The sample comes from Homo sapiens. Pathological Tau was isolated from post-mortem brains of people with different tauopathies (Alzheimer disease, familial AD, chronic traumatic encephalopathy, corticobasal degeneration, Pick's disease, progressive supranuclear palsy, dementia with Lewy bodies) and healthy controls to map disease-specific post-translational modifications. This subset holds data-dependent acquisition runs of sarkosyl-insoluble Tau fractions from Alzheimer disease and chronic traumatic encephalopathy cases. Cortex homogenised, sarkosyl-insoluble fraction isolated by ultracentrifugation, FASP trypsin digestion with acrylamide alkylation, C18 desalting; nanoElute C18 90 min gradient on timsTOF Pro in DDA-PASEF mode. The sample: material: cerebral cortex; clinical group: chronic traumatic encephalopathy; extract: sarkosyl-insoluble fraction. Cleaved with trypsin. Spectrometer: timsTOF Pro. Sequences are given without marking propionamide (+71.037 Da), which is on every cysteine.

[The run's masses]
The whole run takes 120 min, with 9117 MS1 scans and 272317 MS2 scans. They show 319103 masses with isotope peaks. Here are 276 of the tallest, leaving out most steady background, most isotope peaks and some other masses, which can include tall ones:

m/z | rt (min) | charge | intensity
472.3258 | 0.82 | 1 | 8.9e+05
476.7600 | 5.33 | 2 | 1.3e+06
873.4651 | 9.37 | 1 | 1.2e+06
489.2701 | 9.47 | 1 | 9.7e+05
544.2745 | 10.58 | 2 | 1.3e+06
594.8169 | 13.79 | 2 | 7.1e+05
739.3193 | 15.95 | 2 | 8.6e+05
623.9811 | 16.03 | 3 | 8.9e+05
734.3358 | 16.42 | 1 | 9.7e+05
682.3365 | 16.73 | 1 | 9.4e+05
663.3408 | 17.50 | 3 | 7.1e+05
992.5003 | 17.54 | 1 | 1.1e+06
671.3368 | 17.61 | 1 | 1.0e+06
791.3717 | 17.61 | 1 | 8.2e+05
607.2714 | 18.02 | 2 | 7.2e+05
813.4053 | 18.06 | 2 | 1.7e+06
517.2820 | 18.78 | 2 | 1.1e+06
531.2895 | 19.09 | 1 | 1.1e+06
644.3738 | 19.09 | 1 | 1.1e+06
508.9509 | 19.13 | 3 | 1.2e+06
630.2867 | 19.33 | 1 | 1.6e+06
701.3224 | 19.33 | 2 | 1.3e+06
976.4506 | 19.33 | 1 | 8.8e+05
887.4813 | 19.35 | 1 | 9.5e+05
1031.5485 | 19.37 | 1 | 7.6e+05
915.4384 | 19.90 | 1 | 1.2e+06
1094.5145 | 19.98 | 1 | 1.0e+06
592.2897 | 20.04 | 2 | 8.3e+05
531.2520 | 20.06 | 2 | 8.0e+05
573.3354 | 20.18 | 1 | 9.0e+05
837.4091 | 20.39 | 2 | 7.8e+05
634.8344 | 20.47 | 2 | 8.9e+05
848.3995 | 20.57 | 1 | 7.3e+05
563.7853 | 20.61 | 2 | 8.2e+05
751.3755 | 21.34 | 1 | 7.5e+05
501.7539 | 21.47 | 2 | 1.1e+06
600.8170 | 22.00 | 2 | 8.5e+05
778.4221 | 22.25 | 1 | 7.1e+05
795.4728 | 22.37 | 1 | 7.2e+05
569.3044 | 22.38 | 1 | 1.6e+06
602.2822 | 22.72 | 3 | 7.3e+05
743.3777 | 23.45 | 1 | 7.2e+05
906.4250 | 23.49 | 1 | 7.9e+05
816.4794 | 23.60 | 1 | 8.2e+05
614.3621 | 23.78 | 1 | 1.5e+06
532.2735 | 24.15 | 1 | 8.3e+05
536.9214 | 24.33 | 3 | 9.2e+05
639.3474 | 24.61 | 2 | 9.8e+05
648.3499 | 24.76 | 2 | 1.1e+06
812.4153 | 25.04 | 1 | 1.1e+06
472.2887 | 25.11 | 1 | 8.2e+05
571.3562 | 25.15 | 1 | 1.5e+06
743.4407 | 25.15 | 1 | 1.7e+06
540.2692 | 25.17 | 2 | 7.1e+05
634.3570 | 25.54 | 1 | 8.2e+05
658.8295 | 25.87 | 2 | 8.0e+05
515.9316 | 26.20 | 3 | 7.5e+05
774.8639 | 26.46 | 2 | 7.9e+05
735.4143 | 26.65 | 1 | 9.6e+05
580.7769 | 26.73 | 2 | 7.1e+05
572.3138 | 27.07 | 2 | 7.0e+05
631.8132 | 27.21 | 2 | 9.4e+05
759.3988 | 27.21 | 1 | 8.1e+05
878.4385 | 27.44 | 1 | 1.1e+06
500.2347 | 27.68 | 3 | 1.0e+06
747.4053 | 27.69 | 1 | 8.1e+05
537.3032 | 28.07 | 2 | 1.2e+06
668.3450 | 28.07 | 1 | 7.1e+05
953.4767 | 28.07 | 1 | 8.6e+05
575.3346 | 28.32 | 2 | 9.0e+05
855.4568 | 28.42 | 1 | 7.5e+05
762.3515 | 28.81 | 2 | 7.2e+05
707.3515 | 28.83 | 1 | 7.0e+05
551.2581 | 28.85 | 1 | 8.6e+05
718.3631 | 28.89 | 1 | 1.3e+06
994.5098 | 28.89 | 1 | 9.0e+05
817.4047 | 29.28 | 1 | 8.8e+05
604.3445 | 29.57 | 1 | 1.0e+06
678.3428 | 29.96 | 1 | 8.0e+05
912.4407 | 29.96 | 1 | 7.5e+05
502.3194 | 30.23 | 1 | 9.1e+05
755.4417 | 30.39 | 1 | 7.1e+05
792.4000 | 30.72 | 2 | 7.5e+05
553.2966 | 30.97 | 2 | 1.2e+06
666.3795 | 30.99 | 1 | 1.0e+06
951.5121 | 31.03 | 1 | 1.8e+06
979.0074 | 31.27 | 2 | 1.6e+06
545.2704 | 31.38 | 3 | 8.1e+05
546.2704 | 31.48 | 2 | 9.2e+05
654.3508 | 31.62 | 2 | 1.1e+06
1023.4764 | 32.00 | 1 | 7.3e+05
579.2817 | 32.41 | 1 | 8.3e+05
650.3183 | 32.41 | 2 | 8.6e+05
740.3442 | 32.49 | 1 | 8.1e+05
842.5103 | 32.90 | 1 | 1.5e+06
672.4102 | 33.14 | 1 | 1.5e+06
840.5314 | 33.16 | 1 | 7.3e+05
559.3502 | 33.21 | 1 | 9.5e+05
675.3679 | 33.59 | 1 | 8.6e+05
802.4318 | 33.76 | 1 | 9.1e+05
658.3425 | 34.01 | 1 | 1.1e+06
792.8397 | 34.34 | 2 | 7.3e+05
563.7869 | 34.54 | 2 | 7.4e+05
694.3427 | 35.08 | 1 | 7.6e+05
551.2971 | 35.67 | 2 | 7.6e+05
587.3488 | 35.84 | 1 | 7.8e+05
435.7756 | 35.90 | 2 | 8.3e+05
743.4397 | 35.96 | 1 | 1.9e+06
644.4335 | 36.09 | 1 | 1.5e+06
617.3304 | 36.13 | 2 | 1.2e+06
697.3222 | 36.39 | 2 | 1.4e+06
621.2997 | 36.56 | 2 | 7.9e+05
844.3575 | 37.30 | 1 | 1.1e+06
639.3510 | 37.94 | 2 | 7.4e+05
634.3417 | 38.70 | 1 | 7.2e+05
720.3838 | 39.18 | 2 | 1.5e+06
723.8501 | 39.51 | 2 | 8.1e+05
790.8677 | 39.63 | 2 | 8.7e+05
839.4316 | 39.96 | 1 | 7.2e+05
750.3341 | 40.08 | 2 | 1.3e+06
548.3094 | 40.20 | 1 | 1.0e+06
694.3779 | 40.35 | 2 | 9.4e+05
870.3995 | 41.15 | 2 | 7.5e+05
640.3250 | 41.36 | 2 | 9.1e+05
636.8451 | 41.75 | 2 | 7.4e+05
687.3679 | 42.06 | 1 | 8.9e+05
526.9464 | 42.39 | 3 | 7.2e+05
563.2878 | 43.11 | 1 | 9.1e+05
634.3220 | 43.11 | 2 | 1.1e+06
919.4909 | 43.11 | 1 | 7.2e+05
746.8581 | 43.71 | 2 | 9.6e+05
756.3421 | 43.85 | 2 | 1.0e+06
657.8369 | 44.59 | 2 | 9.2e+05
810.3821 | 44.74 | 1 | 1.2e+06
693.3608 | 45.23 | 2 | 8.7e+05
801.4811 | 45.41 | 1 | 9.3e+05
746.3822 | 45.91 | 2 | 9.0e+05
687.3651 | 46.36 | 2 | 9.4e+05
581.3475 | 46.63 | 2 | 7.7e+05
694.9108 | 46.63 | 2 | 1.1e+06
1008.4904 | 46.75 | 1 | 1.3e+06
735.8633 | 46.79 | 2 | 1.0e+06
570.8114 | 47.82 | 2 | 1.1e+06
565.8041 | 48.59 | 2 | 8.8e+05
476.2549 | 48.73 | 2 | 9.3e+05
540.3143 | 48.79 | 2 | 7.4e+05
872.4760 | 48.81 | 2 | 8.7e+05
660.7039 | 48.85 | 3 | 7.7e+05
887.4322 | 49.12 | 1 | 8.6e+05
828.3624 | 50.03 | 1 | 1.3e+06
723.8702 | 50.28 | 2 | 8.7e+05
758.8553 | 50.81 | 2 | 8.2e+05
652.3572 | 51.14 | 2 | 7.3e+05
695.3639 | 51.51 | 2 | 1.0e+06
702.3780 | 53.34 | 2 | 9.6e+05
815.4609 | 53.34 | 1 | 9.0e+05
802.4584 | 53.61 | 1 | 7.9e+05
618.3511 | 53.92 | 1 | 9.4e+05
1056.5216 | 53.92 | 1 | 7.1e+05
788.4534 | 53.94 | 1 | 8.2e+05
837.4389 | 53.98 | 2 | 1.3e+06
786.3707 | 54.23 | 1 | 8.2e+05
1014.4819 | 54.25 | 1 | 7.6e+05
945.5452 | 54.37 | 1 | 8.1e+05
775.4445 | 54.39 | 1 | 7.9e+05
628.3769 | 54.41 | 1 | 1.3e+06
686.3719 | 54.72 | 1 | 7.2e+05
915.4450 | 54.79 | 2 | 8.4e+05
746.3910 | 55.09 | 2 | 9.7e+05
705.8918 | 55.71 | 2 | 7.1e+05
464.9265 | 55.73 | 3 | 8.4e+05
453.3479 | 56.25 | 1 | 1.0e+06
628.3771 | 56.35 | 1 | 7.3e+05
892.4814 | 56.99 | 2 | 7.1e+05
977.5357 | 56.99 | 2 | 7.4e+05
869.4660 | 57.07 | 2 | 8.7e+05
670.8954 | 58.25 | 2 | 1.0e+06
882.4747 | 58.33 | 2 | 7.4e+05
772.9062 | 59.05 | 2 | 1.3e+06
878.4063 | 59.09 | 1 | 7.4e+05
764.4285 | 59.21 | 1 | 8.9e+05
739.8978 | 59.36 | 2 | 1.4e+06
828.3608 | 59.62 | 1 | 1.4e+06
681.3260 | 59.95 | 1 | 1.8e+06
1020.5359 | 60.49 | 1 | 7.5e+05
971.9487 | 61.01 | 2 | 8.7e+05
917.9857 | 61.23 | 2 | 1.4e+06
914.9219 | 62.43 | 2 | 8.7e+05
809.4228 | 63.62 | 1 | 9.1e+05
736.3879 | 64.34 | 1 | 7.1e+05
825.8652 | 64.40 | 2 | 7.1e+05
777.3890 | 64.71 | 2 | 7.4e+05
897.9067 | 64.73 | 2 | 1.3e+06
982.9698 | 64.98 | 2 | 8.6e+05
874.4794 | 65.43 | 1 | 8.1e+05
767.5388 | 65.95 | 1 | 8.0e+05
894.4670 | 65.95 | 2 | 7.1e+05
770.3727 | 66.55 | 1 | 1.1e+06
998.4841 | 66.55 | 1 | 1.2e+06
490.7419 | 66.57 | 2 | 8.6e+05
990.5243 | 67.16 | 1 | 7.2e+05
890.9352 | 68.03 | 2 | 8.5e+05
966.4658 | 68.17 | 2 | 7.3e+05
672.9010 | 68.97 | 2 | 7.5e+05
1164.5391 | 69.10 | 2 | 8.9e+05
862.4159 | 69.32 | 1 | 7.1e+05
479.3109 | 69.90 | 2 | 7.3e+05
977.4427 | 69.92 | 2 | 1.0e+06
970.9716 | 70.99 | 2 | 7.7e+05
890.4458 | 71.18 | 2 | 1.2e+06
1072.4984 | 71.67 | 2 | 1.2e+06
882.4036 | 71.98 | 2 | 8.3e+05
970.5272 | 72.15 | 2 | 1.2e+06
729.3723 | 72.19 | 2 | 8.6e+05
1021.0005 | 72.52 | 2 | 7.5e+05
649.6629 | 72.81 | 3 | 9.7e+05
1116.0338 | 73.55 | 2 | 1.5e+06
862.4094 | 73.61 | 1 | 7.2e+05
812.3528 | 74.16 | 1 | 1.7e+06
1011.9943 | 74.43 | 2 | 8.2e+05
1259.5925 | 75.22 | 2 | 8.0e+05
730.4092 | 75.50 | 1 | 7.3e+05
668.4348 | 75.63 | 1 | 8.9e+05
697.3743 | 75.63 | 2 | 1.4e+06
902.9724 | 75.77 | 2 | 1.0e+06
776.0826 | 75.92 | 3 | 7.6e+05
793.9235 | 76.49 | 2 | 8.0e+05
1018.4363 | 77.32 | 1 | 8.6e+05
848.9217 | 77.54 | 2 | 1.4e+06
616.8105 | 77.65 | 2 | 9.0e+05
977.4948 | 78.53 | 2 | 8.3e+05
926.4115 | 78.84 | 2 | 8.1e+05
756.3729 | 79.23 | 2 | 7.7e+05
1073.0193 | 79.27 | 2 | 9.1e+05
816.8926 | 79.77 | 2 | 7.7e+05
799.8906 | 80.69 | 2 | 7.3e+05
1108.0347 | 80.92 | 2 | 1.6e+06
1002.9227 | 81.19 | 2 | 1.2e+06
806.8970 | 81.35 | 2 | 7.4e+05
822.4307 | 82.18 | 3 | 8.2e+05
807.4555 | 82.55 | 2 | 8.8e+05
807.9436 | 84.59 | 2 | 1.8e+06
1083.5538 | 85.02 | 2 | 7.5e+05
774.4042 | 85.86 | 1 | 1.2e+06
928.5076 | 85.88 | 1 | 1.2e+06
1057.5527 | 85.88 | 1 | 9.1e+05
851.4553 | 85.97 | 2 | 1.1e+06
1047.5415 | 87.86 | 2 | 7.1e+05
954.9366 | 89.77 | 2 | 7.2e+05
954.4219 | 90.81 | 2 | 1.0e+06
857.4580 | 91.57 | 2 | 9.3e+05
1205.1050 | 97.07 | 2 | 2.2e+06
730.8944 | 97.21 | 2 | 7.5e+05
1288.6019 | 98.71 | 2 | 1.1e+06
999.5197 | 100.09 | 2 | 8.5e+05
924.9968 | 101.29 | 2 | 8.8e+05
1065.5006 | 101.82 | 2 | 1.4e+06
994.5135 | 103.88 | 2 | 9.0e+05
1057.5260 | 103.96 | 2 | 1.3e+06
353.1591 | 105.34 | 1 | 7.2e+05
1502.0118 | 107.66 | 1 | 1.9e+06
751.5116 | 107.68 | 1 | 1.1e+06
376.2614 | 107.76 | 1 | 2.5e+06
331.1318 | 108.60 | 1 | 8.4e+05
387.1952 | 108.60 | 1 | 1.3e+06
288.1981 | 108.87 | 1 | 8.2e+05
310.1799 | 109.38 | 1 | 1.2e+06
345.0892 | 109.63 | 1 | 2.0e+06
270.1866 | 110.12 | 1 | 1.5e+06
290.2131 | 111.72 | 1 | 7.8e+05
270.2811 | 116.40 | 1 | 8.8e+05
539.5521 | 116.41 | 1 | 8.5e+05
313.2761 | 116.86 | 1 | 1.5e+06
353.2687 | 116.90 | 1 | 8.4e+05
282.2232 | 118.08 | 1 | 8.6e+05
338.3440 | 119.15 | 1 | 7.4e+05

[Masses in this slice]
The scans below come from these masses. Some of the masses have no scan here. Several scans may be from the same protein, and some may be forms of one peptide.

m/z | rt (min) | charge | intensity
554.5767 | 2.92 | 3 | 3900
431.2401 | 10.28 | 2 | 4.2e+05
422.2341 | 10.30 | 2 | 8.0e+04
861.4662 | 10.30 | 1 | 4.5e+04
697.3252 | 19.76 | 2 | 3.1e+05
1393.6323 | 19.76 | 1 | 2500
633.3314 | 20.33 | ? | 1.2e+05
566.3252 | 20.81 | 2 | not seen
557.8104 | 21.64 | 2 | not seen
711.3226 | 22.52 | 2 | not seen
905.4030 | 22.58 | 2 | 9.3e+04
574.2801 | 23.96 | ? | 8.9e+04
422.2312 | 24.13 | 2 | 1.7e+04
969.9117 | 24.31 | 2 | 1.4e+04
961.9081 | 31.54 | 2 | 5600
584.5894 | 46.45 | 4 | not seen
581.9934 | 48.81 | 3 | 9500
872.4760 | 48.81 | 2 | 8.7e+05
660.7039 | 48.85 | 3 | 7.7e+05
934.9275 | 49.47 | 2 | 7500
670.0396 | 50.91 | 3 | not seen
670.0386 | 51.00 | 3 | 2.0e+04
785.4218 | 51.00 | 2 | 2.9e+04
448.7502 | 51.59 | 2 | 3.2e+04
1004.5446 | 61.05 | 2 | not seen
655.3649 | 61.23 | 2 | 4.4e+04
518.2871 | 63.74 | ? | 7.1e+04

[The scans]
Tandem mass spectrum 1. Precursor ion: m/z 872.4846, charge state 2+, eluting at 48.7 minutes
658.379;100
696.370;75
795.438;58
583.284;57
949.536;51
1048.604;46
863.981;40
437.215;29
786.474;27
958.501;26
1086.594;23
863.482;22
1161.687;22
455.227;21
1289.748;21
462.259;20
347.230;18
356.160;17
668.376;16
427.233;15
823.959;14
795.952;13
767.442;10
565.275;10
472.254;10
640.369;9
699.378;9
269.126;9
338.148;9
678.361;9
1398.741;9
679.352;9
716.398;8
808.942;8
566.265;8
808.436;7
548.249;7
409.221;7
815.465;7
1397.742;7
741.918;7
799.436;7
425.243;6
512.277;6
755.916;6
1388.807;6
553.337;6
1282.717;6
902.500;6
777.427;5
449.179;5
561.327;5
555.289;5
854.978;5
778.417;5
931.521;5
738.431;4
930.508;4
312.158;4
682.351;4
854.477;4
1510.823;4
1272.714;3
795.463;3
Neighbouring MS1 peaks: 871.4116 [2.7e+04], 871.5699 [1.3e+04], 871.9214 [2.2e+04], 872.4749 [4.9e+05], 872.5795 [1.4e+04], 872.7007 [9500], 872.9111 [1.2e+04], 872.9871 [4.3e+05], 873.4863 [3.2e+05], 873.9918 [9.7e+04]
Proposed peptide: PGGGSVQIVYKPVDLSK, secure
Source protein: Microtubule-associated protein tau (MAPT, P10636)
Peak annotations:
- 347.230: y3
- 462.259: y4
- 561.327: y5
- 658.379: y6
- 786.474: y7
- 949.536: y8
- 1048.604: y9
- 1161.687: y10
- 1289.748: y11
- 1388.807: y12
- 738.431: y13^2
- 823.959: y16^2
- 269.126: b4
- 356.160: b5
- 455.227: b6
- 583.284: b7
- 696.370: b8
- 795.438: b9
- 958.501: b10
- 1086.594: b11
- 1282.717: b13
- 1397.742: b14
- 699.378: b14^2
- 1510.823: b15
- 755.916: b15^2
- 799.436: b16^2
- 640.369: y6-H2O
- 931.521: y8-H2O
- 1272.714: y11-NH3
- 338.148: b5-H2O
- 437.215: b6-H2O
- 565.275: b7-H2O
- 566.265: b7-NH3
- 678.361: b8-H2O
- 777.427: b9-H2O
- 778.417: b9-NH3
- 427.233: a6
- 555.289: a7
- 668.376: a8
- 767.442: a9
- 930.508: a10
- 863.482: parent-H2O^2
- 863.981: parent-NH3^2
- 312.158: internal PVD
- 425.243: internal PVDL
- 1398.741: b14+i

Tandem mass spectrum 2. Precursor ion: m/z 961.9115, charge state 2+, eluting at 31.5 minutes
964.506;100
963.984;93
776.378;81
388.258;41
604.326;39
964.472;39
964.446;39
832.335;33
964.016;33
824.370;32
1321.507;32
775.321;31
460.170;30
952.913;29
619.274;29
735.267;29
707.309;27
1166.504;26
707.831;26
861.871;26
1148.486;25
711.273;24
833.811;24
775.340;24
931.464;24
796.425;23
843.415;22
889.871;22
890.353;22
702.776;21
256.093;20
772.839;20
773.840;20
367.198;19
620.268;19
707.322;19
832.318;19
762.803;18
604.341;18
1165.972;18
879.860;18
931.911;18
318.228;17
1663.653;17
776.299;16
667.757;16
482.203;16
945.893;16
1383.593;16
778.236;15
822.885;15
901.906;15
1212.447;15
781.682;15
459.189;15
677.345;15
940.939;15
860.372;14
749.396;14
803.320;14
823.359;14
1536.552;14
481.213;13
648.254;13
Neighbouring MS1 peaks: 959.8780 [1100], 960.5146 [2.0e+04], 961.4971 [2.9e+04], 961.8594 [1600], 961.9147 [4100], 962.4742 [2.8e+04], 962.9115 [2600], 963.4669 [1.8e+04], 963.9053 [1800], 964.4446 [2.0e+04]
Proposed peptide: GGYTMHQDQEGDTDAGLK, secure
Source protein: Microtubule-associated protein tau (MAPT, P10636)
Peak annotations:
- 388.258: y4
- 604.326: y6
- 776.378: y8
- 1148.486: y11
- 707.322: y13^2
- 772.839: y14^2
- 823.359: y15^2
- 775.321: b7
- 890.353: b8
- 1663.653: b16
- 832.318: b16^2
- 879.860: b17-H2O^2
- 952.913: parent-H2O^2

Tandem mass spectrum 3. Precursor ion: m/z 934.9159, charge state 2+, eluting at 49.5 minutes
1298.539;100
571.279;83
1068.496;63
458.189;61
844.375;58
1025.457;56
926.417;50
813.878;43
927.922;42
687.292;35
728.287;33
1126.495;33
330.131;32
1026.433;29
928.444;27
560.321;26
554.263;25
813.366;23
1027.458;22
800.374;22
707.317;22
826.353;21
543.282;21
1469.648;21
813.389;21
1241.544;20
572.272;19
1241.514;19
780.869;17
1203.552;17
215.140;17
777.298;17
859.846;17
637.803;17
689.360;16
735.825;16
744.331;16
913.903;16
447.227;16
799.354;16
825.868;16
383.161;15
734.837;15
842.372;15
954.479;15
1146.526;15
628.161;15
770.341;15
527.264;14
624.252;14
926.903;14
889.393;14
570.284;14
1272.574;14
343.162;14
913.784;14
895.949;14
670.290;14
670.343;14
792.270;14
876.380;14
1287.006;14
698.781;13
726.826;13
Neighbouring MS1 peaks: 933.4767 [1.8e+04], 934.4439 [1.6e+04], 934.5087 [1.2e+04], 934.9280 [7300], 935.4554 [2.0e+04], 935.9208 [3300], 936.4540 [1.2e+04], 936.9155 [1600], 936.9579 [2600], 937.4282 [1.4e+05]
Proposed peptide: AEEAGIGDTPSLEDEAAGH, probable
Source protein: Microtubule-associated protein tau (MAPT, P10636)
Peak annotations:
- 728.287: y7
- 1025.457: y10
- 1126.495: y11
- 1241.514: y12
- 1298.539: y13
- 734.837: y15^2
- 770.341: y16^2
- 330.131: b3
- 458.189: b5
- 571.279: b6
- 844.375: b9
- 825.868: y17-H2O^2
- 383.161: b4-H2O
- 826.353: b9-H2O
- 543.282: a6
- 343.162: internal GIGD

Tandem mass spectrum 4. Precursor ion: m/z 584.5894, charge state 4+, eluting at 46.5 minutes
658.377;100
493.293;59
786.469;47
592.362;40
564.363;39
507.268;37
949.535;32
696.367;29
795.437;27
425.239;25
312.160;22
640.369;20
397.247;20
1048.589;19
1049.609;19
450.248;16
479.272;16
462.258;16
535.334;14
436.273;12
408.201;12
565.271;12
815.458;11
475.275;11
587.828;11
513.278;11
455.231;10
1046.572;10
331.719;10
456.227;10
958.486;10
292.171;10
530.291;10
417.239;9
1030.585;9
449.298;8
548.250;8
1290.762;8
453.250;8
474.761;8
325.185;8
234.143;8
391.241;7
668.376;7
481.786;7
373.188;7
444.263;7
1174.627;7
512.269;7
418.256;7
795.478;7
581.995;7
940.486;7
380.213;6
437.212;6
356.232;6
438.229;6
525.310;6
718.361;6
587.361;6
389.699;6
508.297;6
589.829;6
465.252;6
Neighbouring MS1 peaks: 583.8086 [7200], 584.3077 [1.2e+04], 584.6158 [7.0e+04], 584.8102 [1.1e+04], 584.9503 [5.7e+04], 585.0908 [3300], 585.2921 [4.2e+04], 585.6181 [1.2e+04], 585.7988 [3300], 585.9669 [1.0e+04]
Compared with scan 1, the neutral mass is about 591.37 Da heavier. Shared peaks include that scan's y4, y6, y7, y8 and y9.
Proposed peptide: NIKHVPGGGSVQIVYKPVDLSK, secure
Source protein: Microtubule-associated protein tau (MAPT, P10636)
Peak annotations:
- 234.143: y2
- 462.258: y4
- 658.377: y6
- 786.469: y7
- 949.535: y8
- 475.275: y8^2
- 1048.589: y9
- 795.437: y15^2
- 581.995: y17^3
- 356.232: b3
- 493.293: b4
- 592.362: b5
- 1046.572: b11
- 1174.627: b12
- 587.828: b12^2
- 640.369: y6-H2O
- 1030.585: y9-H2O
- 815.458: y16-NH3^2
- 465.252: b10-H2O^2
- 564.363: a5
- 425.239: internal PVDL
- 512.269: internal PVDLS

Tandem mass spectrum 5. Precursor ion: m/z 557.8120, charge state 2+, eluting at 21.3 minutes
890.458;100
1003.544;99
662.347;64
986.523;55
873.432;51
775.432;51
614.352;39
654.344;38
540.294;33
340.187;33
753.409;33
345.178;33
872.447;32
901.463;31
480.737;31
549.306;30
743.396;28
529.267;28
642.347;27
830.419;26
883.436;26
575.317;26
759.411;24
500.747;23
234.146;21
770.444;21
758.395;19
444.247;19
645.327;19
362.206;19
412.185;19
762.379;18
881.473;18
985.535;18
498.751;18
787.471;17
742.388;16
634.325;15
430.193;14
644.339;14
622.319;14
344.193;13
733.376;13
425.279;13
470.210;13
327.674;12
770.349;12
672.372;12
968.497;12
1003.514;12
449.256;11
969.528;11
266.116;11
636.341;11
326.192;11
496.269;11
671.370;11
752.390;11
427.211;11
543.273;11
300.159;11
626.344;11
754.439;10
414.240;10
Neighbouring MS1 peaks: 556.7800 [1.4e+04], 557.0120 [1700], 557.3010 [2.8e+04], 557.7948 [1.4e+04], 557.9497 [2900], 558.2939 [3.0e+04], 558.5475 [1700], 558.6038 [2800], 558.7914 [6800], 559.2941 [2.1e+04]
Proposed peptide: no confident match

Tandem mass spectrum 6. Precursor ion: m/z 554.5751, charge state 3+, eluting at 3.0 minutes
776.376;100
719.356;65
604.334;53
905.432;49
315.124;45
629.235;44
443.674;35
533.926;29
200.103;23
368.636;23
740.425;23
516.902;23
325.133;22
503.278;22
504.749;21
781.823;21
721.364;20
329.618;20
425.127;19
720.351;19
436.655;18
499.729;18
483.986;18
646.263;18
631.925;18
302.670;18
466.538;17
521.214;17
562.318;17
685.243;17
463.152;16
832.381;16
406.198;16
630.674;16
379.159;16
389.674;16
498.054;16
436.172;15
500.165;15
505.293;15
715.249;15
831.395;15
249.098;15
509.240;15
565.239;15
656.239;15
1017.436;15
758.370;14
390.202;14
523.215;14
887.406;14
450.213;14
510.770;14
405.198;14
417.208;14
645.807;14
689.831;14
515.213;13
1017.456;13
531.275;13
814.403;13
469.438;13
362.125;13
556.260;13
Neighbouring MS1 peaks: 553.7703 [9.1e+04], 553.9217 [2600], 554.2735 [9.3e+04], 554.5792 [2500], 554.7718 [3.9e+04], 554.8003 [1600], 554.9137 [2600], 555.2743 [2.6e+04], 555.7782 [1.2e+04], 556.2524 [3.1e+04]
Compared with scan 2, this peptide measures about 261.10 Da lighter. Shared peaks include that scan's y6 and y8. Moved by the same mass: scan 2's b8 to 629.235 (b5 here).
Proposed peptide: TM[Oxidation]HQDQEGDTDAGLK, probable
Source protein: Microtubule-associated protein tau (MAPT, P10636)
Peak annotations:
- 503.278: y5
- 604.334: y6
- 302.670: y6^2
- 719.356: y7
- 776.376: y8
- 905.432: y9
- 629.235: b5
- 315.124: b5^2
- 443.674: b7^2
- 758.370: y8-H2O
- 887.406: y9-H2O
- 450.213: b4-CH4SO
- 249.098: b4-NH3^2
- 565.239: b5-CH4SO

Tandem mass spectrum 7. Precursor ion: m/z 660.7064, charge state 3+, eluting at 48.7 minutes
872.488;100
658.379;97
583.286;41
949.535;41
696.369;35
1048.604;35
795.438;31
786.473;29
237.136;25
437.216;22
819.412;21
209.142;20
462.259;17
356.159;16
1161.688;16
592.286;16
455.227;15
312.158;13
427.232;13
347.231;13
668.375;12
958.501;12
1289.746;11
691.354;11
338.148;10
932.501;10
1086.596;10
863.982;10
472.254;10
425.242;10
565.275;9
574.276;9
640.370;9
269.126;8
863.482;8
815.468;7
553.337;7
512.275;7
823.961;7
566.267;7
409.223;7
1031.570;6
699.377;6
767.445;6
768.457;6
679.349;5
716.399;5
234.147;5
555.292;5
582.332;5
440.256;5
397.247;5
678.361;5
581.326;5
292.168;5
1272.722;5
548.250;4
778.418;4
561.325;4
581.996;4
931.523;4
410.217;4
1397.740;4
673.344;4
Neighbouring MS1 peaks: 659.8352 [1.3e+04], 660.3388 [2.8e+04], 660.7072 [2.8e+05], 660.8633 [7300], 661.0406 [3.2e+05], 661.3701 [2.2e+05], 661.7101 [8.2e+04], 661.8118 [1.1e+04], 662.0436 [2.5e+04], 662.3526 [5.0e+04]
Relative to scan 1, this peptide measures about 236.14 Da heavier. The peaks in common include scan 1's y5, y6, y7, y8, y9, y10, y11 and y16^2. Moved by the same mass: scan 1's b6 to 691.354 (b8 here), b7 to 819.412 (b9 here), b8 to 932.501 (b10 here), b9 to 1031.570 (b11 here).
Proposed peptide: HVPGGGSVQIVYKPVDLSK, secure
Source protein: Microtubule-associated protein tau (MAPT, P10636)
Peak annotations:
- 234.147: y2
- 347.231: y3
- 462.259: y4
- 561.325: y5
- 658.379: y6
- 786.473: y7
- 949.535: y8
- 1048.604: y9
- 1161.688: y10
- 1289.746: y11
- 795.438: y15^2
- 823.961: y16^2
- 872.488: y17^2
- 581.996: y17^3
- 237.136: b2
- 592.286: b7
- 691.354: b8
- 819.412: b9
- 932.501: b10
- 1031.570: b11
- 640.370: y6-H2O
- 768.457: y7-H2O
- 931.523: y8-H2O
- 1272.722: y11-NH3
- 863.482: y17-H2O^2
- 863.982: y17-NH3^2
- 574.276: b7-H2O
- 673.344: b8-H2O
- 209.142: a2
- 269.126: internal PGGG
- 292.168: internal YK
- 312.158: internal PVD
- 356.159: internal PGGGS
- 425.242: internal PVDL
- 455.227: internal PGGGSV
- 512.275: internal PVDLS
- 582.332: y17^3+i

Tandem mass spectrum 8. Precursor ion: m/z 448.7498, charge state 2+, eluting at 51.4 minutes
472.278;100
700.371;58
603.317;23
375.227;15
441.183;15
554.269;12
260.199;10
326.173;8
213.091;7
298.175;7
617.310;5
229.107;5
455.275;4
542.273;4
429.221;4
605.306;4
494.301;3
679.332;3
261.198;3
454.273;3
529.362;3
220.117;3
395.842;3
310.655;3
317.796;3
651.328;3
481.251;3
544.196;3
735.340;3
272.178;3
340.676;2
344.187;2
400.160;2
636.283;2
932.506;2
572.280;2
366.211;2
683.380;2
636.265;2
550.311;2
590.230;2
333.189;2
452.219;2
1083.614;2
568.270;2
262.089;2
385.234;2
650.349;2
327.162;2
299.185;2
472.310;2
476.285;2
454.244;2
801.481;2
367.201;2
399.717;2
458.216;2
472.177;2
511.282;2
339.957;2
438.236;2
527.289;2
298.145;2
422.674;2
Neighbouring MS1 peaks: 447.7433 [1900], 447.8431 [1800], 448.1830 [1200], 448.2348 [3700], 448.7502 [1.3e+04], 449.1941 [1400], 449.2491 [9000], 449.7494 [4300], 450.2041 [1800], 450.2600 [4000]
Proposed peptide: PVPMPDLK, secure
Source protein: Microtubule-associated protein tau (MAPT, P10636)
Peak annotations:
- 260.199: y2
- 375.227: y3
- 472.278: y4
- 603.317: y5
- 700.371: y6
- 454.273: y4-H2O
- 326.173: internal PDL
- 441.183: internal PMPD
- 554.269: internal PMPDL

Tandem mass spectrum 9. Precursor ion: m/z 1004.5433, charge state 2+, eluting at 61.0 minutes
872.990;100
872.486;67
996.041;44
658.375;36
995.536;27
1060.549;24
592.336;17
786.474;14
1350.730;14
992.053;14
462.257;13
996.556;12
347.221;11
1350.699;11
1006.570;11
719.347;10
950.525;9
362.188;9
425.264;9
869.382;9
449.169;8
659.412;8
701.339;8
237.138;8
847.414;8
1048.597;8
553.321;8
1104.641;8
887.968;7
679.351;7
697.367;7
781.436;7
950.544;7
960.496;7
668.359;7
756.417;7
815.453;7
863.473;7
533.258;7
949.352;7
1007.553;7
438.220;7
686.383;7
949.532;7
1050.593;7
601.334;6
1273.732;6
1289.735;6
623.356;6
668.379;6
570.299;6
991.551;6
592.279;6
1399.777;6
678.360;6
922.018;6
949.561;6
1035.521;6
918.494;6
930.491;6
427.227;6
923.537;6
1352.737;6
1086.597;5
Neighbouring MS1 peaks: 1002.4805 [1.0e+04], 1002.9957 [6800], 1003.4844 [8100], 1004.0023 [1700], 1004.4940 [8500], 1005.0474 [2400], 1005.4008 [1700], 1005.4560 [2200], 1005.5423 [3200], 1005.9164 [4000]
Against scan 7, the neutral mass is about 27.97 Da heavier. The peaks in common include that scan's y4, y6, y7, y8, y9, y11 and y17^2. Moved by the same mass: scan 7's b10 to 960.496.
Proposed peptide: [Formyl]-HVPGGGSVQIVYKPVDLSK, probable
Source protein: Microtubule-associated protein tau (MAPT, P10636)
Peak annotations:
- 462.257: y4
- 658.375: y6
- 786.474: y7
- 949.532: y8
- 1048.597: y9
- 1289.735: y11
- 872.486: y17^2
- 922.018: y18^2
- 362.188: b3
- 719.347: b8
- 847.414: b9
- 960.496: b10
- 1350.730: b13
- 887.968: b17^2
- 815.453: y16-NH3^2
- 863.473: y17-H2O^2
- 701.339: b8-H2O
- 237.138: a2
- 995.536: parent-H2O^2
- 996.041: parent-NH3^2
- 872.990: y17^2+i

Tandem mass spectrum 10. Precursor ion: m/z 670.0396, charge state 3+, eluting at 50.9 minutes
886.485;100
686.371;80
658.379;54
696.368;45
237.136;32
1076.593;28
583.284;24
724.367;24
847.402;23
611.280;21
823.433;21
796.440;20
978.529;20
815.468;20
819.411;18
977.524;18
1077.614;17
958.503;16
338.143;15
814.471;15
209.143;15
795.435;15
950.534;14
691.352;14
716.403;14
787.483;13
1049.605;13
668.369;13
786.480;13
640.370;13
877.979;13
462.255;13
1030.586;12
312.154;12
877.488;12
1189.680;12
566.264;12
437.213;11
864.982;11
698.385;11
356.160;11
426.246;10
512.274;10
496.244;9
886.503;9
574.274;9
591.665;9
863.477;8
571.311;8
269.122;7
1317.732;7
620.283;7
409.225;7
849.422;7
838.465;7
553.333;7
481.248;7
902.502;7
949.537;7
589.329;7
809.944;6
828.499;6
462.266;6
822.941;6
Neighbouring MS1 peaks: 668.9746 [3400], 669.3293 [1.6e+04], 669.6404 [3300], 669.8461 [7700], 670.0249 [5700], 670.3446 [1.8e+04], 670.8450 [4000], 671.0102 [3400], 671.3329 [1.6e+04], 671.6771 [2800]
Proposed peptide: HVPGGGSVQIVYKPVDLS[Formyl]K, outside chance
Source protein: Microtubule-associated protein tau (MAPT, P10636), if the peptide is right
Peak annotations:
- 589.329: y5
- 686.371: y6
- 814.471: y7
- 977.524: y8
- 1076.593: y9
- 1189.680: y10
- 1317.732: y11
- 886.485: y17^2
- 237.136: b2
- 691.352: b8
- 819.411: b9
- 571.311: y5-H2O
- 668.369: y6-H2O
- 877.488: y17-H2O^2
- 877.979: y17-NH3^2
- 574.274: b7-H2O
- 864.982: b17-H2O^2
- 209.143: a2
- 269.122: internal PGGG
- 312.154: internal PVD
- 978.529: y8+i

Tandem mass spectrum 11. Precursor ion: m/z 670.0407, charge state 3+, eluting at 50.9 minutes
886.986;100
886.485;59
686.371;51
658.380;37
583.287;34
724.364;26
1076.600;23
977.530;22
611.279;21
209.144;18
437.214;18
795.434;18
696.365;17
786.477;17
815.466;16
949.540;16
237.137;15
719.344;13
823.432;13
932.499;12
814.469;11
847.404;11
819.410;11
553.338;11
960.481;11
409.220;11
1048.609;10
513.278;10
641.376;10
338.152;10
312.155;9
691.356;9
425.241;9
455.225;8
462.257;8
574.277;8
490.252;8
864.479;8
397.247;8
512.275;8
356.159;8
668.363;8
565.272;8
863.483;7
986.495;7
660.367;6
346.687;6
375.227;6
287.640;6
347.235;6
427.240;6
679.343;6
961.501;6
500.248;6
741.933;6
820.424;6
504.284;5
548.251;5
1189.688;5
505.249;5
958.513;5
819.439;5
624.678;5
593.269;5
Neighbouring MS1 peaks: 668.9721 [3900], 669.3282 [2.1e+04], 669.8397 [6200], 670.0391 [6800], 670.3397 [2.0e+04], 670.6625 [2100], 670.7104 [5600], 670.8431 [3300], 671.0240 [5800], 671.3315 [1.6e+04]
Compared with scan 7, the neutral mass is about 28.00 Da heavier. The peaks in common include that scan's b2, b8, b9 and b10. Moved by the same mass: that scan's y3 to 375.227, y4 to 490.252, y6 to 686.371, y7 to 814.469, y8 to 977.530.
Proposed peptide: HVPGGGSVQIVYKPVDLS[Formyl]K, probable
Source protein: Microtubule-associated protein tau (MAPT, P10636)
Peak annotations:
- 375.227: y3
- 490.252: y4
- 686.371: y6
- 814.469: y7
- 977.530: y8
- 1076.600: y9
- 1189.688: y10
- 886.485: y17^2
- 237.137: b2
- 505.249: b6
- 691.356: b8
- 819.410: b9
- 932.499: b10
- 668.363: y6-H2O
- 574.277: b7-H2O
- 287.640: b7-H2O^2
- 209.144: a2
- 312.155: internal PVD
- 356.159: internal PGGGS
- 425.241: internal PVDL
- 455.225: internal PGGGSV
- 504.284: internal QIVY
- 886.986: y17^2+i

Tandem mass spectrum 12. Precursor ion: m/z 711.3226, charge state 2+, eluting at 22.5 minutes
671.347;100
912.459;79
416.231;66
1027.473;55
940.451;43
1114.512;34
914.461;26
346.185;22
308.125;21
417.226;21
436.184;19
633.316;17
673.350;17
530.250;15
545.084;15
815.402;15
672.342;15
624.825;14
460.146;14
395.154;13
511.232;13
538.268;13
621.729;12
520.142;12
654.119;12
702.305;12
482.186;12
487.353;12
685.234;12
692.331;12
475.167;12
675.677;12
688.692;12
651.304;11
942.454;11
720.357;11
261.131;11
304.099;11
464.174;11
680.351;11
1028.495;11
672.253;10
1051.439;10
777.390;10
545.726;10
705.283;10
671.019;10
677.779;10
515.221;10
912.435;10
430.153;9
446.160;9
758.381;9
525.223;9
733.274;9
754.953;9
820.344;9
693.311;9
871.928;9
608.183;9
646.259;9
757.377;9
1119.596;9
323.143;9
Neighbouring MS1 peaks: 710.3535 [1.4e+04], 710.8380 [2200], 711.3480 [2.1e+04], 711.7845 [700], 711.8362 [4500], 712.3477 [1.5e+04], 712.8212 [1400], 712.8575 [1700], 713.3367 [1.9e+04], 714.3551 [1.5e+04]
Proposed peptide: no reliable match

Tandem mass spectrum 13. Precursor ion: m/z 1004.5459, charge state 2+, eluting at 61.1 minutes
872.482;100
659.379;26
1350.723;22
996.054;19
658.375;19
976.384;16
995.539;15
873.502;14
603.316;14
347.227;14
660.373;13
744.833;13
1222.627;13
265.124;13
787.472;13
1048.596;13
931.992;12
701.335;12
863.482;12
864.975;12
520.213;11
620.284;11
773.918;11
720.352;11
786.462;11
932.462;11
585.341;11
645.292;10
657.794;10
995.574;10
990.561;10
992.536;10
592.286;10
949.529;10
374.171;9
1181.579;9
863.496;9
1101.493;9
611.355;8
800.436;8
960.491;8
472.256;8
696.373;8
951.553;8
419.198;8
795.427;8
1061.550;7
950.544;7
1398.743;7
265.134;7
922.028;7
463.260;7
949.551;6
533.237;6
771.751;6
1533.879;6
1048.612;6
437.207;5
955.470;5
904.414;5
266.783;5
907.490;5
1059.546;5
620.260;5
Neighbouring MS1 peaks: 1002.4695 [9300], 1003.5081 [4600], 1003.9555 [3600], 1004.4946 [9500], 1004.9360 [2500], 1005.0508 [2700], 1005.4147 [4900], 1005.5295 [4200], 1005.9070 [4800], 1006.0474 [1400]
The same precursor as scan 9 and at about the same time. Shared peaks include scan 9's b10, b13, y6, y7, y8, y9, y17^2 and y18^2.
Proposed peptide: [Formyl]-HVPGGGSVQIVYKPVDLSK, favoured
Source protein: Microtubule-associated protein tau (MAPT, P10636), if the peptide is right
Peak annotations:
- 347.227: y3
- 658.375: y6
- 786.462: y7
- 949.529: y8
- 1048.596: y9
- 872.482: y17^2
- 922.028: y18^2
- 265.134: b2
- 419.198: b4
- 533.237: b6
- 620.284: b7
- 960.491: b10
- 1059.546: b11
- 1222.627: b12
- 1350.723: b13
- 773.918: b15^2
- 863.482: y17-H2O^2
- 701.335: b8-H2O
- 995.539: parent-H2O^2

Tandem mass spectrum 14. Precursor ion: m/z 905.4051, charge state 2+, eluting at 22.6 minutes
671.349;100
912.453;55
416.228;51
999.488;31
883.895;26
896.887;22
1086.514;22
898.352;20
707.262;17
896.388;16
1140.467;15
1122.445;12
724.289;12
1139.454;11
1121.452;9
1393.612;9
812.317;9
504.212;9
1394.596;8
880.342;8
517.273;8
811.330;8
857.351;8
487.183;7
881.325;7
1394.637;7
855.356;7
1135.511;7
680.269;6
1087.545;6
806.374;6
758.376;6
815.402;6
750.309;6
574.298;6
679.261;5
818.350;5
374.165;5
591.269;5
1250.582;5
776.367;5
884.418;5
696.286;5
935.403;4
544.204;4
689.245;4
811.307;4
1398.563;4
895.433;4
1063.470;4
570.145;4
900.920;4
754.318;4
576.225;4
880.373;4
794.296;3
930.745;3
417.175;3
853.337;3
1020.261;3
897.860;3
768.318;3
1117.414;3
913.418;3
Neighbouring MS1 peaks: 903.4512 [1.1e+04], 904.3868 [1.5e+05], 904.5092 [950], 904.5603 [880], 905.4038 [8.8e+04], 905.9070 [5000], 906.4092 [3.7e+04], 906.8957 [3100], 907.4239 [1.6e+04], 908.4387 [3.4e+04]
Proposed peptide: SGDR[Deamidated]SGYSSPGSPGTPGSR, favoured
Source protein: Microtubule-associated protein tau (MAPT, P10636), if the peptide is right
Peak annotations:
- 416.228: y4
- 517.273: y5
- 574.298: y6
- 671.349: y7
- 758.376: y8
- 815.402: y9
- 912.453: y10
- 999.488: y11
- 1086.514: y12
- 1393.612: y15
- 417.175: b4
- 504.212: b5
- 724.289: b7
- 811.330: b8
- 898.352: b9
- 1139.454: b12
- 1394.596: b15
- 818.350: b18^2
- 895.433: y10-NH3
- 487.183: b5-NH3
- 544.204: b6-NH3
- 707.262: b7-NH3
- 794.296: b8-NH3
- 880.342: b9-H2O
- 881.325: b9-NH3
- 1121.452: b12-H2O
- 1122.445: b12-NH3
- 896.388: parent-H2O^2
- 896.887: parent-NH3^2
- 1140.467: b12+i

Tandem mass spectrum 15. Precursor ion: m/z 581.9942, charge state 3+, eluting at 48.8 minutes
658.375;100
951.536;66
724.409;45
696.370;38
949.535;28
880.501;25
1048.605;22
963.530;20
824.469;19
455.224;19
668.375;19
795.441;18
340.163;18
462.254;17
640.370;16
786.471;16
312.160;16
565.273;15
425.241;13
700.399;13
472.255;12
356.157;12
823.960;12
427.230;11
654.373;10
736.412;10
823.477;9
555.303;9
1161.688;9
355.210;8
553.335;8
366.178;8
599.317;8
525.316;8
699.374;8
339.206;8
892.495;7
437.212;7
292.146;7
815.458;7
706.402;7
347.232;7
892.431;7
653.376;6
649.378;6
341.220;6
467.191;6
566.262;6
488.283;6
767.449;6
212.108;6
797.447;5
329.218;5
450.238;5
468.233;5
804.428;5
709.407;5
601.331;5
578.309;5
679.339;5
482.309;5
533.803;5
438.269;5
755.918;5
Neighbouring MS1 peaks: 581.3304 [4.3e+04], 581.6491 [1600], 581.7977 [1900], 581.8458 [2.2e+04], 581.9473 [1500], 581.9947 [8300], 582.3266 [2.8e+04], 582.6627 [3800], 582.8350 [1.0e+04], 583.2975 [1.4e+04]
The same neutral mass as scan 1, in a different charge state and at about the same time. Shared peaks include that scan's y3, y4, y6, y7, y8, y9, y10 and y16^2.
Proposed peptide: PGGGSVQIVYKPVDLSK, secure
Source protein: Microtubule-associated protein tau (MAPT, P10636)
Peak annotations:
- 347.232: y3
- 462.254: y4
- 658.375: y6
- 786.471: y7
- 949.535: y8
- 1048.605: y9
- 1161.688: y10
- 823.960: y16^2
- 356.157: b5
- 455.224: b6
- 696.370: b8
- 795.441: b9
- 699.374: b14^2
- 755.918: b15^2
- 329.218: y3-H2O
- 640.370: y6-H2O
- 437.212: b6-H2O
- 565.273: b7-H2O
- 566.262: b7-NH3
- 679.339: b8-NH3
- 427.230: a6
- 668.375: a8
- 341.220: internal VQI
- 425.241: internal PVDL
- 488.283: internal VYKP
- 824.469: y16^2+i

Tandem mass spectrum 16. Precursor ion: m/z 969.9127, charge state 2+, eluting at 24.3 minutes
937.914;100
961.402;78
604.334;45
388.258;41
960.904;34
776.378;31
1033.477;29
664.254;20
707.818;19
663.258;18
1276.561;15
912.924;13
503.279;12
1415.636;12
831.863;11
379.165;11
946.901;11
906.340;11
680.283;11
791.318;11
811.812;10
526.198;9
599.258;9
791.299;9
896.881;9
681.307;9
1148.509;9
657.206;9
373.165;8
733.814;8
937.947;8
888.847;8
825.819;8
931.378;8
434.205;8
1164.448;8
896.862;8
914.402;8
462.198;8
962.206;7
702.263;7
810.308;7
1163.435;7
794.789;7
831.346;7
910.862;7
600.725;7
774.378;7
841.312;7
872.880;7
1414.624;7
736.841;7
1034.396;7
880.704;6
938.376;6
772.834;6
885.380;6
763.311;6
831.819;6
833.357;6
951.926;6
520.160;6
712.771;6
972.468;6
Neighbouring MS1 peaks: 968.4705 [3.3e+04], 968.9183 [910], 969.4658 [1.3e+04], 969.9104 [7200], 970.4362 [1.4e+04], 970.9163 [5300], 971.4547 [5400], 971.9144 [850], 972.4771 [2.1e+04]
Against scan 2, the neutral mass is about 16.00 Da heavier. Shared peaks include that scan's y4, y6, y8 and y11. Moved by the same mass, divided by the ion's charge: that scan's b7 to 791.318, b8 to 906.340, y15^2 to 831.346.
Proposed peptide: GGYTM[Oxidation]HQDQEGDTDAGLK, secure
Source protein: Microtubule-associated protein tau (MAPT, P10636)
Peak annotations:
- 388.258: y4
- 503.279: y5
- 604.334: y6
- 776.378: y8
- 1033.477: y10
- 1148.509: y11
- 1276.561: y12
- 831.346: y15^2
- 379.165: b4
- 526.198: b5
- 663.258: b6
- 791.318: b7
- 906.340: b8
- 1034.396: b9
- 1163.435: b10
- 811.812: b15^2
- 896.862: b17^2
- 462.198: b5-CH4SO
- 599.258: b6-CH4SO
- 937.914: parent-CH4SO^2
- 960.904: parent-H2O^2
- 961.402: parent-NH3^2
- 1164.448: b10+i

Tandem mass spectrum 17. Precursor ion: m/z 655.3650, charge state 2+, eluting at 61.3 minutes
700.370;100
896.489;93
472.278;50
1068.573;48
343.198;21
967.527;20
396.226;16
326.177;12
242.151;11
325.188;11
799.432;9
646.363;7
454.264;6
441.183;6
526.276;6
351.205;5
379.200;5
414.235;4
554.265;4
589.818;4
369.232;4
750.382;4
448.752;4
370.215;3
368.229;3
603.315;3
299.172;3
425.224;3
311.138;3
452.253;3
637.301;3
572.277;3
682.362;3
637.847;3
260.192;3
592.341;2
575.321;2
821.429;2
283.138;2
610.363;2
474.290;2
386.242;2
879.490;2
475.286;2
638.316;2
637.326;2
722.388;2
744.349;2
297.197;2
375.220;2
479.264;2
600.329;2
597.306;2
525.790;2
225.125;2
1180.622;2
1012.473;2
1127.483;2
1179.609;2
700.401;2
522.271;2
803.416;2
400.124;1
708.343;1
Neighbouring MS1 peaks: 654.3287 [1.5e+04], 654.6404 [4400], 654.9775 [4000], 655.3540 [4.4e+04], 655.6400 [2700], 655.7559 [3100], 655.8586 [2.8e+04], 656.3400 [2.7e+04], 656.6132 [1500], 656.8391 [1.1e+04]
Against scan 8, this peptide measures about 413.23 Da heavier. The peaks in common include scan 8's y2, y3, y4, y5 and y6.
Proposed peptide: LQTAPVPMPDLK, secure
Source protein: Microtubule-associated protein tau (MAPT, P10636)
Peak annotations:
- 260.192: y2
- 375.220: y3
- 472.278: y4
- 603.315: y5
- 700.370: y6
- 799.432: y7
- 896.489: y8
- 448.752: y8^2
- 967.527: y9
- 1068.573: y10
- 242.151: b2
- 343.198: b3
- 414.235: b4
- 610.363: b6
- 454.264: y4-H2O
- 682.362: y6-H2O
- 525.790: y10-H2O^2
- 526.276: y10-NH3^2
- 1179.609: y11-NH3
- 589.818: y11-H2O^2
- 225.125: b2-NH3
- 325.188: b3-H2O
- 326.177: b3-NH3
- 396.226: b4-H2O
- 592.341: b6-H2O
- 821.429: b8-NH3
- 386.242: a4
- 646.363: parent-H2O^2
- 425.224: internal PVPM
- 441.183: internal PMPD
- 522.271: internal PVPMP
- 554.265: internal PMPDL
- 637.301: internal PVPMPD
- 1180.622: y11-NH3+i

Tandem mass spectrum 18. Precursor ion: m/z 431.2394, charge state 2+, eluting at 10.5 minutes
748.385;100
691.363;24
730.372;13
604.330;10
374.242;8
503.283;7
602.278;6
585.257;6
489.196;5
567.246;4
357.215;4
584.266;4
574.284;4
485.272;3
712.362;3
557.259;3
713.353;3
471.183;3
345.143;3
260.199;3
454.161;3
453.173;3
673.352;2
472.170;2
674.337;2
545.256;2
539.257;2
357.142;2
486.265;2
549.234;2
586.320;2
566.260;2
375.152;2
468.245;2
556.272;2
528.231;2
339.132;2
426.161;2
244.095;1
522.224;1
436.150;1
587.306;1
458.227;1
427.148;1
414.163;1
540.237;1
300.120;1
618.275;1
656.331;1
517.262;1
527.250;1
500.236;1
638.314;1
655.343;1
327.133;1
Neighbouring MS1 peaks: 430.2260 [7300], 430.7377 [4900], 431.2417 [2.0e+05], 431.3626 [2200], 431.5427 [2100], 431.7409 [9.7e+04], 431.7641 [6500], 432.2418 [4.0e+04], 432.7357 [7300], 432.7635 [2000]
Proposed peptide: IGSTENLK, secure
Source protein: Microtubule-associated protein tau (MAPT, P10636)
Peak annotations:
- 260.199: y2
- 374.242: y3
- 503.283: y4
- 604.330: y5
- 691.363: y6
- 748.385: y7
- 602.278: b6
- 357.215: y3-NH3
- 485.272: y4-H2O
- 586.320: y5-H2O
- 587.306: y5-NH3
- 673.352: y6-H2O
- 674.337: y6-NH3
- 730.372: y7-H2O
- 584.266: b6-H2O
- 585.257: b6-NH3
- 574.284: a6
- 244.095: internal EN
- 327.133: internal TEN-H2O
- 345.143: internal TEN
- 375.152: internal GSTE
- 458.227: internal TENL

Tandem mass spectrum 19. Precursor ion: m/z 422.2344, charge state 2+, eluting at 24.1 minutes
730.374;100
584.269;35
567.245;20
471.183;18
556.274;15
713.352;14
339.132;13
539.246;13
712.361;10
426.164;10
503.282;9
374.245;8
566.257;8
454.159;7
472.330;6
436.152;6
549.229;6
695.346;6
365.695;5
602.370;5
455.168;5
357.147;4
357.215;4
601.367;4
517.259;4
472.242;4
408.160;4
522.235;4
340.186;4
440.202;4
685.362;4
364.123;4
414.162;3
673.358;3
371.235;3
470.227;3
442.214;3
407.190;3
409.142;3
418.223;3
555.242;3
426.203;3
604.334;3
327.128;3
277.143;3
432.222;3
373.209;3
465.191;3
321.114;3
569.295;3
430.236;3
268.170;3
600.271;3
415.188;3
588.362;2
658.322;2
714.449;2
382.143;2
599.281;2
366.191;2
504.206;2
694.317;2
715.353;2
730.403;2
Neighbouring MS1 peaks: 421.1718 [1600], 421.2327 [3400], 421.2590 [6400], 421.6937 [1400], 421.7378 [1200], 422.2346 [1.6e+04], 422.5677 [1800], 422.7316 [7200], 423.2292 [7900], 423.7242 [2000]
Compared with scan 18, this peptide measures about 18.01 Da lighter. The peaks in common include scan 18's y3, y4 and y5. Moved by the same mass: that scan's b6 to 584.269, y6 to 673.358, y7 to 730.374.
Proposed peptide: IGS[Dehydrated]TENLK, favoured; or IGST[Dehydrated]ENLK, outside chance
Localization is not certain.
Source protein: Microtubule-associated protein tau (MAPT, P10636)
Peak annotations for the first candidate:
- 374.245: y3
- 503.282: y4
- 604.334: y5
- 673.358: y6
- 730.374: y7
- 365.695: y7^2
- 470.227: b5
- 584.269: b6
- 357.215: y3-NH3
- 712.361: y7-H2O
- 713.352: y7-NH3
- 566.257: b6-H2O
- 567.245: b6-NH3
- 556.274: a6
- 414.162: internal S[Dehydrated]TEN

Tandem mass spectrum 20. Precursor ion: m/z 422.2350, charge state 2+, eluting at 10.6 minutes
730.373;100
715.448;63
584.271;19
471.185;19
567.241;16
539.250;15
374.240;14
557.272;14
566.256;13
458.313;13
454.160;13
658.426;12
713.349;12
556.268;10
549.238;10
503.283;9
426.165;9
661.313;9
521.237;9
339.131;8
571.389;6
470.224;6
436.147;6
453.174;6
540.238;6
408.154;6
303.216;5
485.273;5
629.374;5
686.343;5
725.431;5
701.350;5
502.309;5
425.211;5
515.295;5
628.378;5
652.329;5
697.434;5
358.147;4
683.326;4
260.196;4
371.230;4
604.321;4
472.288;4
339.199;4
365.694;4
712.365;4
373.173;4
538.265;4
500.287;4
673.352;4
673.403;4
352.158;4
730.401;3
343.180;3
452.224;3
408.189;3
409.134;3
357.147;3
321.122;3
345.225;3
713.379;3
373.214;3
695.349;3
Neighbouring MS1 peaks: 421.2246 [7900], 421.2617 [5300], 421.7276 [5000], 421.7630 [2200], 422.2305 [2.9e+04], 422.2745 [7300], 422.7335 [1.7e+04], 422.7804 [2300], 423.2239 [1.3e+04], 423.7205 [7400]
Relative to scan 18, this peptide measures about 18.01 Da lighter. Recurring here: scan 18's y2, y3 and y4. Moved by the same mass: scan 18's b6 to 584.271, y6 to 673.352, y7 to 730.373.
Proposed peptide: IGS[Dehydrated]TENLK, favoured; or IGST[Dehydrated]ENLK, outside chance
Localization is not certain.
Source protein: Microtubule-associated protein tau (MAPT, P10636)
Peak annotations for the first candidate:
- 260.196: y2
- 374.240: y3
- 503.283: y4
- 673.352: y6
- 730.373: y7
- 365.694: y7^2
- 470.224: b5
- 584.271: b6
- 485.273: y4-H2O
- 712.365: y7-H2O
- 713.349: y7-NH3
- 566.256: b6-H2O
- 567.241: b6-NH3

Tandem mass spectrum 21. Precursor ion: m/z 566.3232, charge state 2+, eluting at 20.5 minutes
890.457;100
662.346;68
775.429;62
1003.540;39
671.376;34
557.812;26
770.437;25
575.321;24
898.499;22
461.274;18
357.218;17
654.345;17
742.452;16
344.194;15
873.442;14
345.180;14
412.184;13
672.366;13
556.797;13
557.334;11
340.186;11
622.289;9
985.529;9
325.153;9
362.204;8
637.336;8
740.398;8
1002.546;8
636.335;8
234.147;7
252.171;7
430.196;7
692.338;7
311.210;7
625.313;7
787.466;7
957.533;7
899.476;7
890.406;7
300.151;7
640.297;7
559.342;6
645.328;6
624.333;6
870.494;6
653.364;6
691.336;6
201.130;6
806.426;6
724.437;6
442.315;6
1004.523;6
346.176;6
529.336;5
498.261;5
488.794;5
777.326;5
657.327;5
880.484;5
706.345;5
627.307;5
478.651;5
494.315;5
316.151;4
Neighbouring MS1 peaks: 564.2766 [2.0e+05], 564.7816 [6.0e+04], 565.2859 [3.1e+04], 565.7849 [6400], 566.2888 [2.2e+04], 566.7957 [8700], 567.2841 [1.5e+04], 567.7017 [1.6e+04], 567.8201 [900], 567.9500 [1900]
Proposed peptide: KLDLSNVQSK, secure
Source protein: Microtubule-associated protein tau (MAPT, P10636)
Peak annotations:
- 234.147: y2
- 362.204: y3
- 461.274: y4
- 575.321: y5
- 662.346: y6
- 775.429: y7
- 890.457: y8
- 1003.540: y9
- 357.218: b3
- 557.334: b5
- 671.376: b6
- 770.437: b7
- 898.499: b8
- 985.529: b9
- 344.194: y3-H2O
- 345.180: y3-NH3
- 645.328: y6-NH3
- 873.442: y8-NH3
- 340.186: b3-NH3
- 653.364: b6-H2O
- 654.345: b6-NH3
- 880.484: b8-H2O
- 529.336: a5
- 957.533: a9
- 557.812: parent-NH3^2
- 316.151: internal DLS
- 430.196: internal DLSN

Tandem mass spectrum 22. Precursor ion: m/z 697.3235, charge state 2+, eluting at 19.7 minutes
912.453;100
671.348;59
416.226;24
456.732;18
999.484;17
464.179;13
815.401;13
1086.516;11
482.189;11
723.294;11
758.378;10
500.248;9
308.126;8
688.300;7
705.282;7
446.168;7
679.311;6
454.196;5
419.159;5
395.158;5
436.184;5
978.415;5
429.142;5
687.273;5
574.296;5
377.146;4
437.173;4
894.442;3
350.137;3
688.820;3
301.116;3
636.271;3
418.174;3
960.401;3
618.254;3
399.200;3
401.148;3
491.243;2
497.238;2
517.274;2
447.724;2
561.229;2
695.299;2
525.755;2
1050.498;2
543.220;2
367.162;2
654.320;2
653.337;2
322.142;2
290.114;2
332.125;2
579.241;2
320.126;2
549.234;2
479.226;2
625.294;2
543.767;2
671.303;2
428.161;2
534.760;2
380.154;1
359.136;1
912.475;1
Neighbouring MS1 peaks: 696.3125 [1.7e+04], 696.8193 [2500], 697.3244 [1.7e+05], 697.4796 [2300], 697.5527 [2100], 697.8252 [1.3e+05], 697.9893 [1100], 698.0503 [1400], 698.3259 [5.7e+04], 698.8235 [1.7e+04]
Proposed peptide: SGYSSPGSPGTPGSR, secure
Source protein: Microtubule-associated protein tau (MAPT, P10636)
Peak annotations:
- 416.226: y4
- 517.274: y5
- 574.296: y6
- 671.348: y7
- 758.378: y8
- 815.401: y9
- 912.453: y10
- 456.732: y10^2
- 999.484: y11
- 500.248: y11^2
- 1086.516: y12
- 543.767: y12^2
- 625.294: y13^2
- 308.126: b3
- 395.158: b4
- 482.189: b5
- 579.241: b6
- 636.271: b7
- 723.294: b8
- 978.415: b11
- 399.200: y4-NH3
- 653.337: y7-H2O
- 654.320: y7-NH3
- 894.442: y10-H2O
- 447.724: y10-H2O^2
- 491.243: y11-H2O^2
- 534.760: y12-H2O^2
- 290.114: b3-H2O
- 377.146: b4-H2O
- 464.179: b5-H2O
- 561.229: b6-H2O
- 618.254: b7-H2O
- 705.282: b8-H2O
- 960.401: b11-H2O
- 367.162: a4
- 454.196: a5
- 695.299: a8
- 497.238: internal PGSPGT

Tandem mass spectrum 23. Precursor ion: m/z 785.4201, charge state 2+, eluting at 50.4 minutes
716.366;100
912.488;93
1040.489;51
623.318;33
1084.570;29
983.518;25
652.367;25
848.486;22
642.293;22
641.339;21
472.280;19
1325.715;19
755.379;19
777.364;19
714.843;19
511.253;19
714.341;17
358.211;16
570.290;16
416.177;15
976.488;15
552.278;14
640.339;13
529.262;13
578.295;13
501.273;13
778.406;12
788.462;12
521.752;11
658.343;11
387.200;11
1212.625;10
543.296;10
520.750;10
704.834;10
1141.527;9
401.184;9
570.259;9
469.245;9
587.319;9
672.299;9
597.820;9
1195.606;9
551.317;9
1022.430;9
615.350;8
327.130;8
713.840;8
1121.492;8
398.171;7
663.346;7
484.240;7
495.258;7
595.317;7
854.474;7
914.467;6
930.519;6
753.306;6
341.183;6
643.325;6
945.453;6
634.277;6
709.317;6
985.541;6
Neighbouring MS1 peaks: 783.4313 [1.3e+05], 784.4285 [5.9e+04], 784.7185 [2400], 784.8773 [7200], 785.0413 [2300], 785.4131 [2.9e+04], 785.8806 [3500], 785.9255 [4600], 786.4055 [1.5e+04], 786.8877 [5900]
Proposed peptide: SR[Deamidated]LQTAPVPM[Oxidation]PDLK, favoured; or SR[Deamidated]LQTAPVP[Oxidation]MPDLK, outside chance
Localization is not certain.
Source protein: Microtubule-associated protein tau (MAPT, P10636)
Peak annotations for the first candidate:
- 472.280: y4
- 716.366: y6
- 912.488: y8
- 983.518: y9
- 1084.570: y10
- 1212.625: y11
- 1325.715: y12
- 358.211: b3
- 587.319: b5
- 658.343: b6
- 854.474: b8
- 1195.606: b11
- 652.367: y6-CH4SO
- 848.486: y8-CH4SO
- 597.820: y11-H2O^2
- 341.183: b3-NH3
- 469.245: b4-NH3
- 570.290: b5-NH3
- 640.339: b6-H2O
- 570.259: internal PM[Oxidation]PDL

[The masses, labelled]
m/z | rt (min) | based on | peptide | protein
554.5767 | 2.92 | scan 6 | TM[Oxidation]HQDQEGDTDAGLK | MAPT
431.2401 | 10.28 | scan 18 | IGSTENLK | MAPT
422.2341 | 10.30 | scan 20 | IGS[Dehydrated]TENLK (site uncertain) | MAPT
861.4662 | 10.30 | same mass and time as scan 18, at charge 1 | IGSTENLK | MAPT
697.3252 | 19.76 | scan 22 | SGYSSPGSPGTPGSR | MAPT
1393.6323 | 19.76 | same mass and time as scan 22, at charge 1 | SGYSSPGSPGTPGSR | MAPT
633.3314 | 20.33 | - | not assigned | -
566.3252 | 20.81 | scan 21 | KLDLSNVQSK | MAPT
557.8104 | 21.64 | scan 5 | not assigned | -
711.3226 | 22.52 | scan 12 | not assigned | -
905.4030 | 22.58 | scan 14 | SGDR[Deamidated]SGYSSPGSPGTPGSR (uncertain) | MAPT, if the peptide is right
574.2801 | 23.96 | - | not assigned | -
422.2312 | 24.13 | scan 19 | IGS[Dehydrated]TENLK (site uncertain) | MAPT
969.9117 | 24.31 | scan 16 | GGYTM[Oxidation]HQDQEGDTDAGLK | MAPT
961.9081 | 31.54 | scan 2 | GGYTMHQDQEGDTDAGLK | MAPT
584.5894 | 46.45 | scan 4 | NIKHVPGGGSVQIVYKPVDLSK | MAPT
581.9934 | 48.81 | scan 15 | PGGGSVQIVYKPVDLSK | MAPT
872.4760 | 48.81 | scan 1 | PGGGSVQIVYKPVDLSK | MAPT
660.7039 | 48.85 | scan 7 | HVPGGGSVQIVYKPVDLSK | MAPT
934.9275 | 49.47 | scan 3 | AEEAGIGDTPSLEDEAAGH | MAPT
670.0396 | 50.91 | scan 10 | HVPGGGSVQIVYKPVDLS[Formyl]K (only a guess) | MAPT, if the peptide is right
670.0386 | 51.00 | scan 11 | HVPGGGSVQIVYKPVDLS[Formyl]K | MAPT
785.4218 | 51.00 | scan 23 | SR[Deamidated]LQTAPVPM[Oxidation]PDLK (site uncertain) | MAPT
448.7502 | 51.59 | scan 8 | PVPMPDLK | MAPT
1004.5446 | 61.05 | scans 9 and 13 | [Formyl]-HVPGGGSVQIVYKPVDLSK | MAPT
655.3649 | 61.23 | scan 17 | LQTAPVPMPDLK | MAPT
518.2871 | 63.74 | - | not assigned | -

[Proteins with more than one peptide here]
- Scans 1, 2, 3, 4, 6, 7, 8, 9, 11, 15, 16, 17, 18, 19, 20, 21, 22 and 23: 12 peptides of Microtubule-associated protein tau (MAPT, P10636). These scans cover residues 27-44, 103-121, 512-526, 558-571, 577-584, 598-607 and 613-634 of its 758 residues. Scans 10, 13 and 14 may belong here too.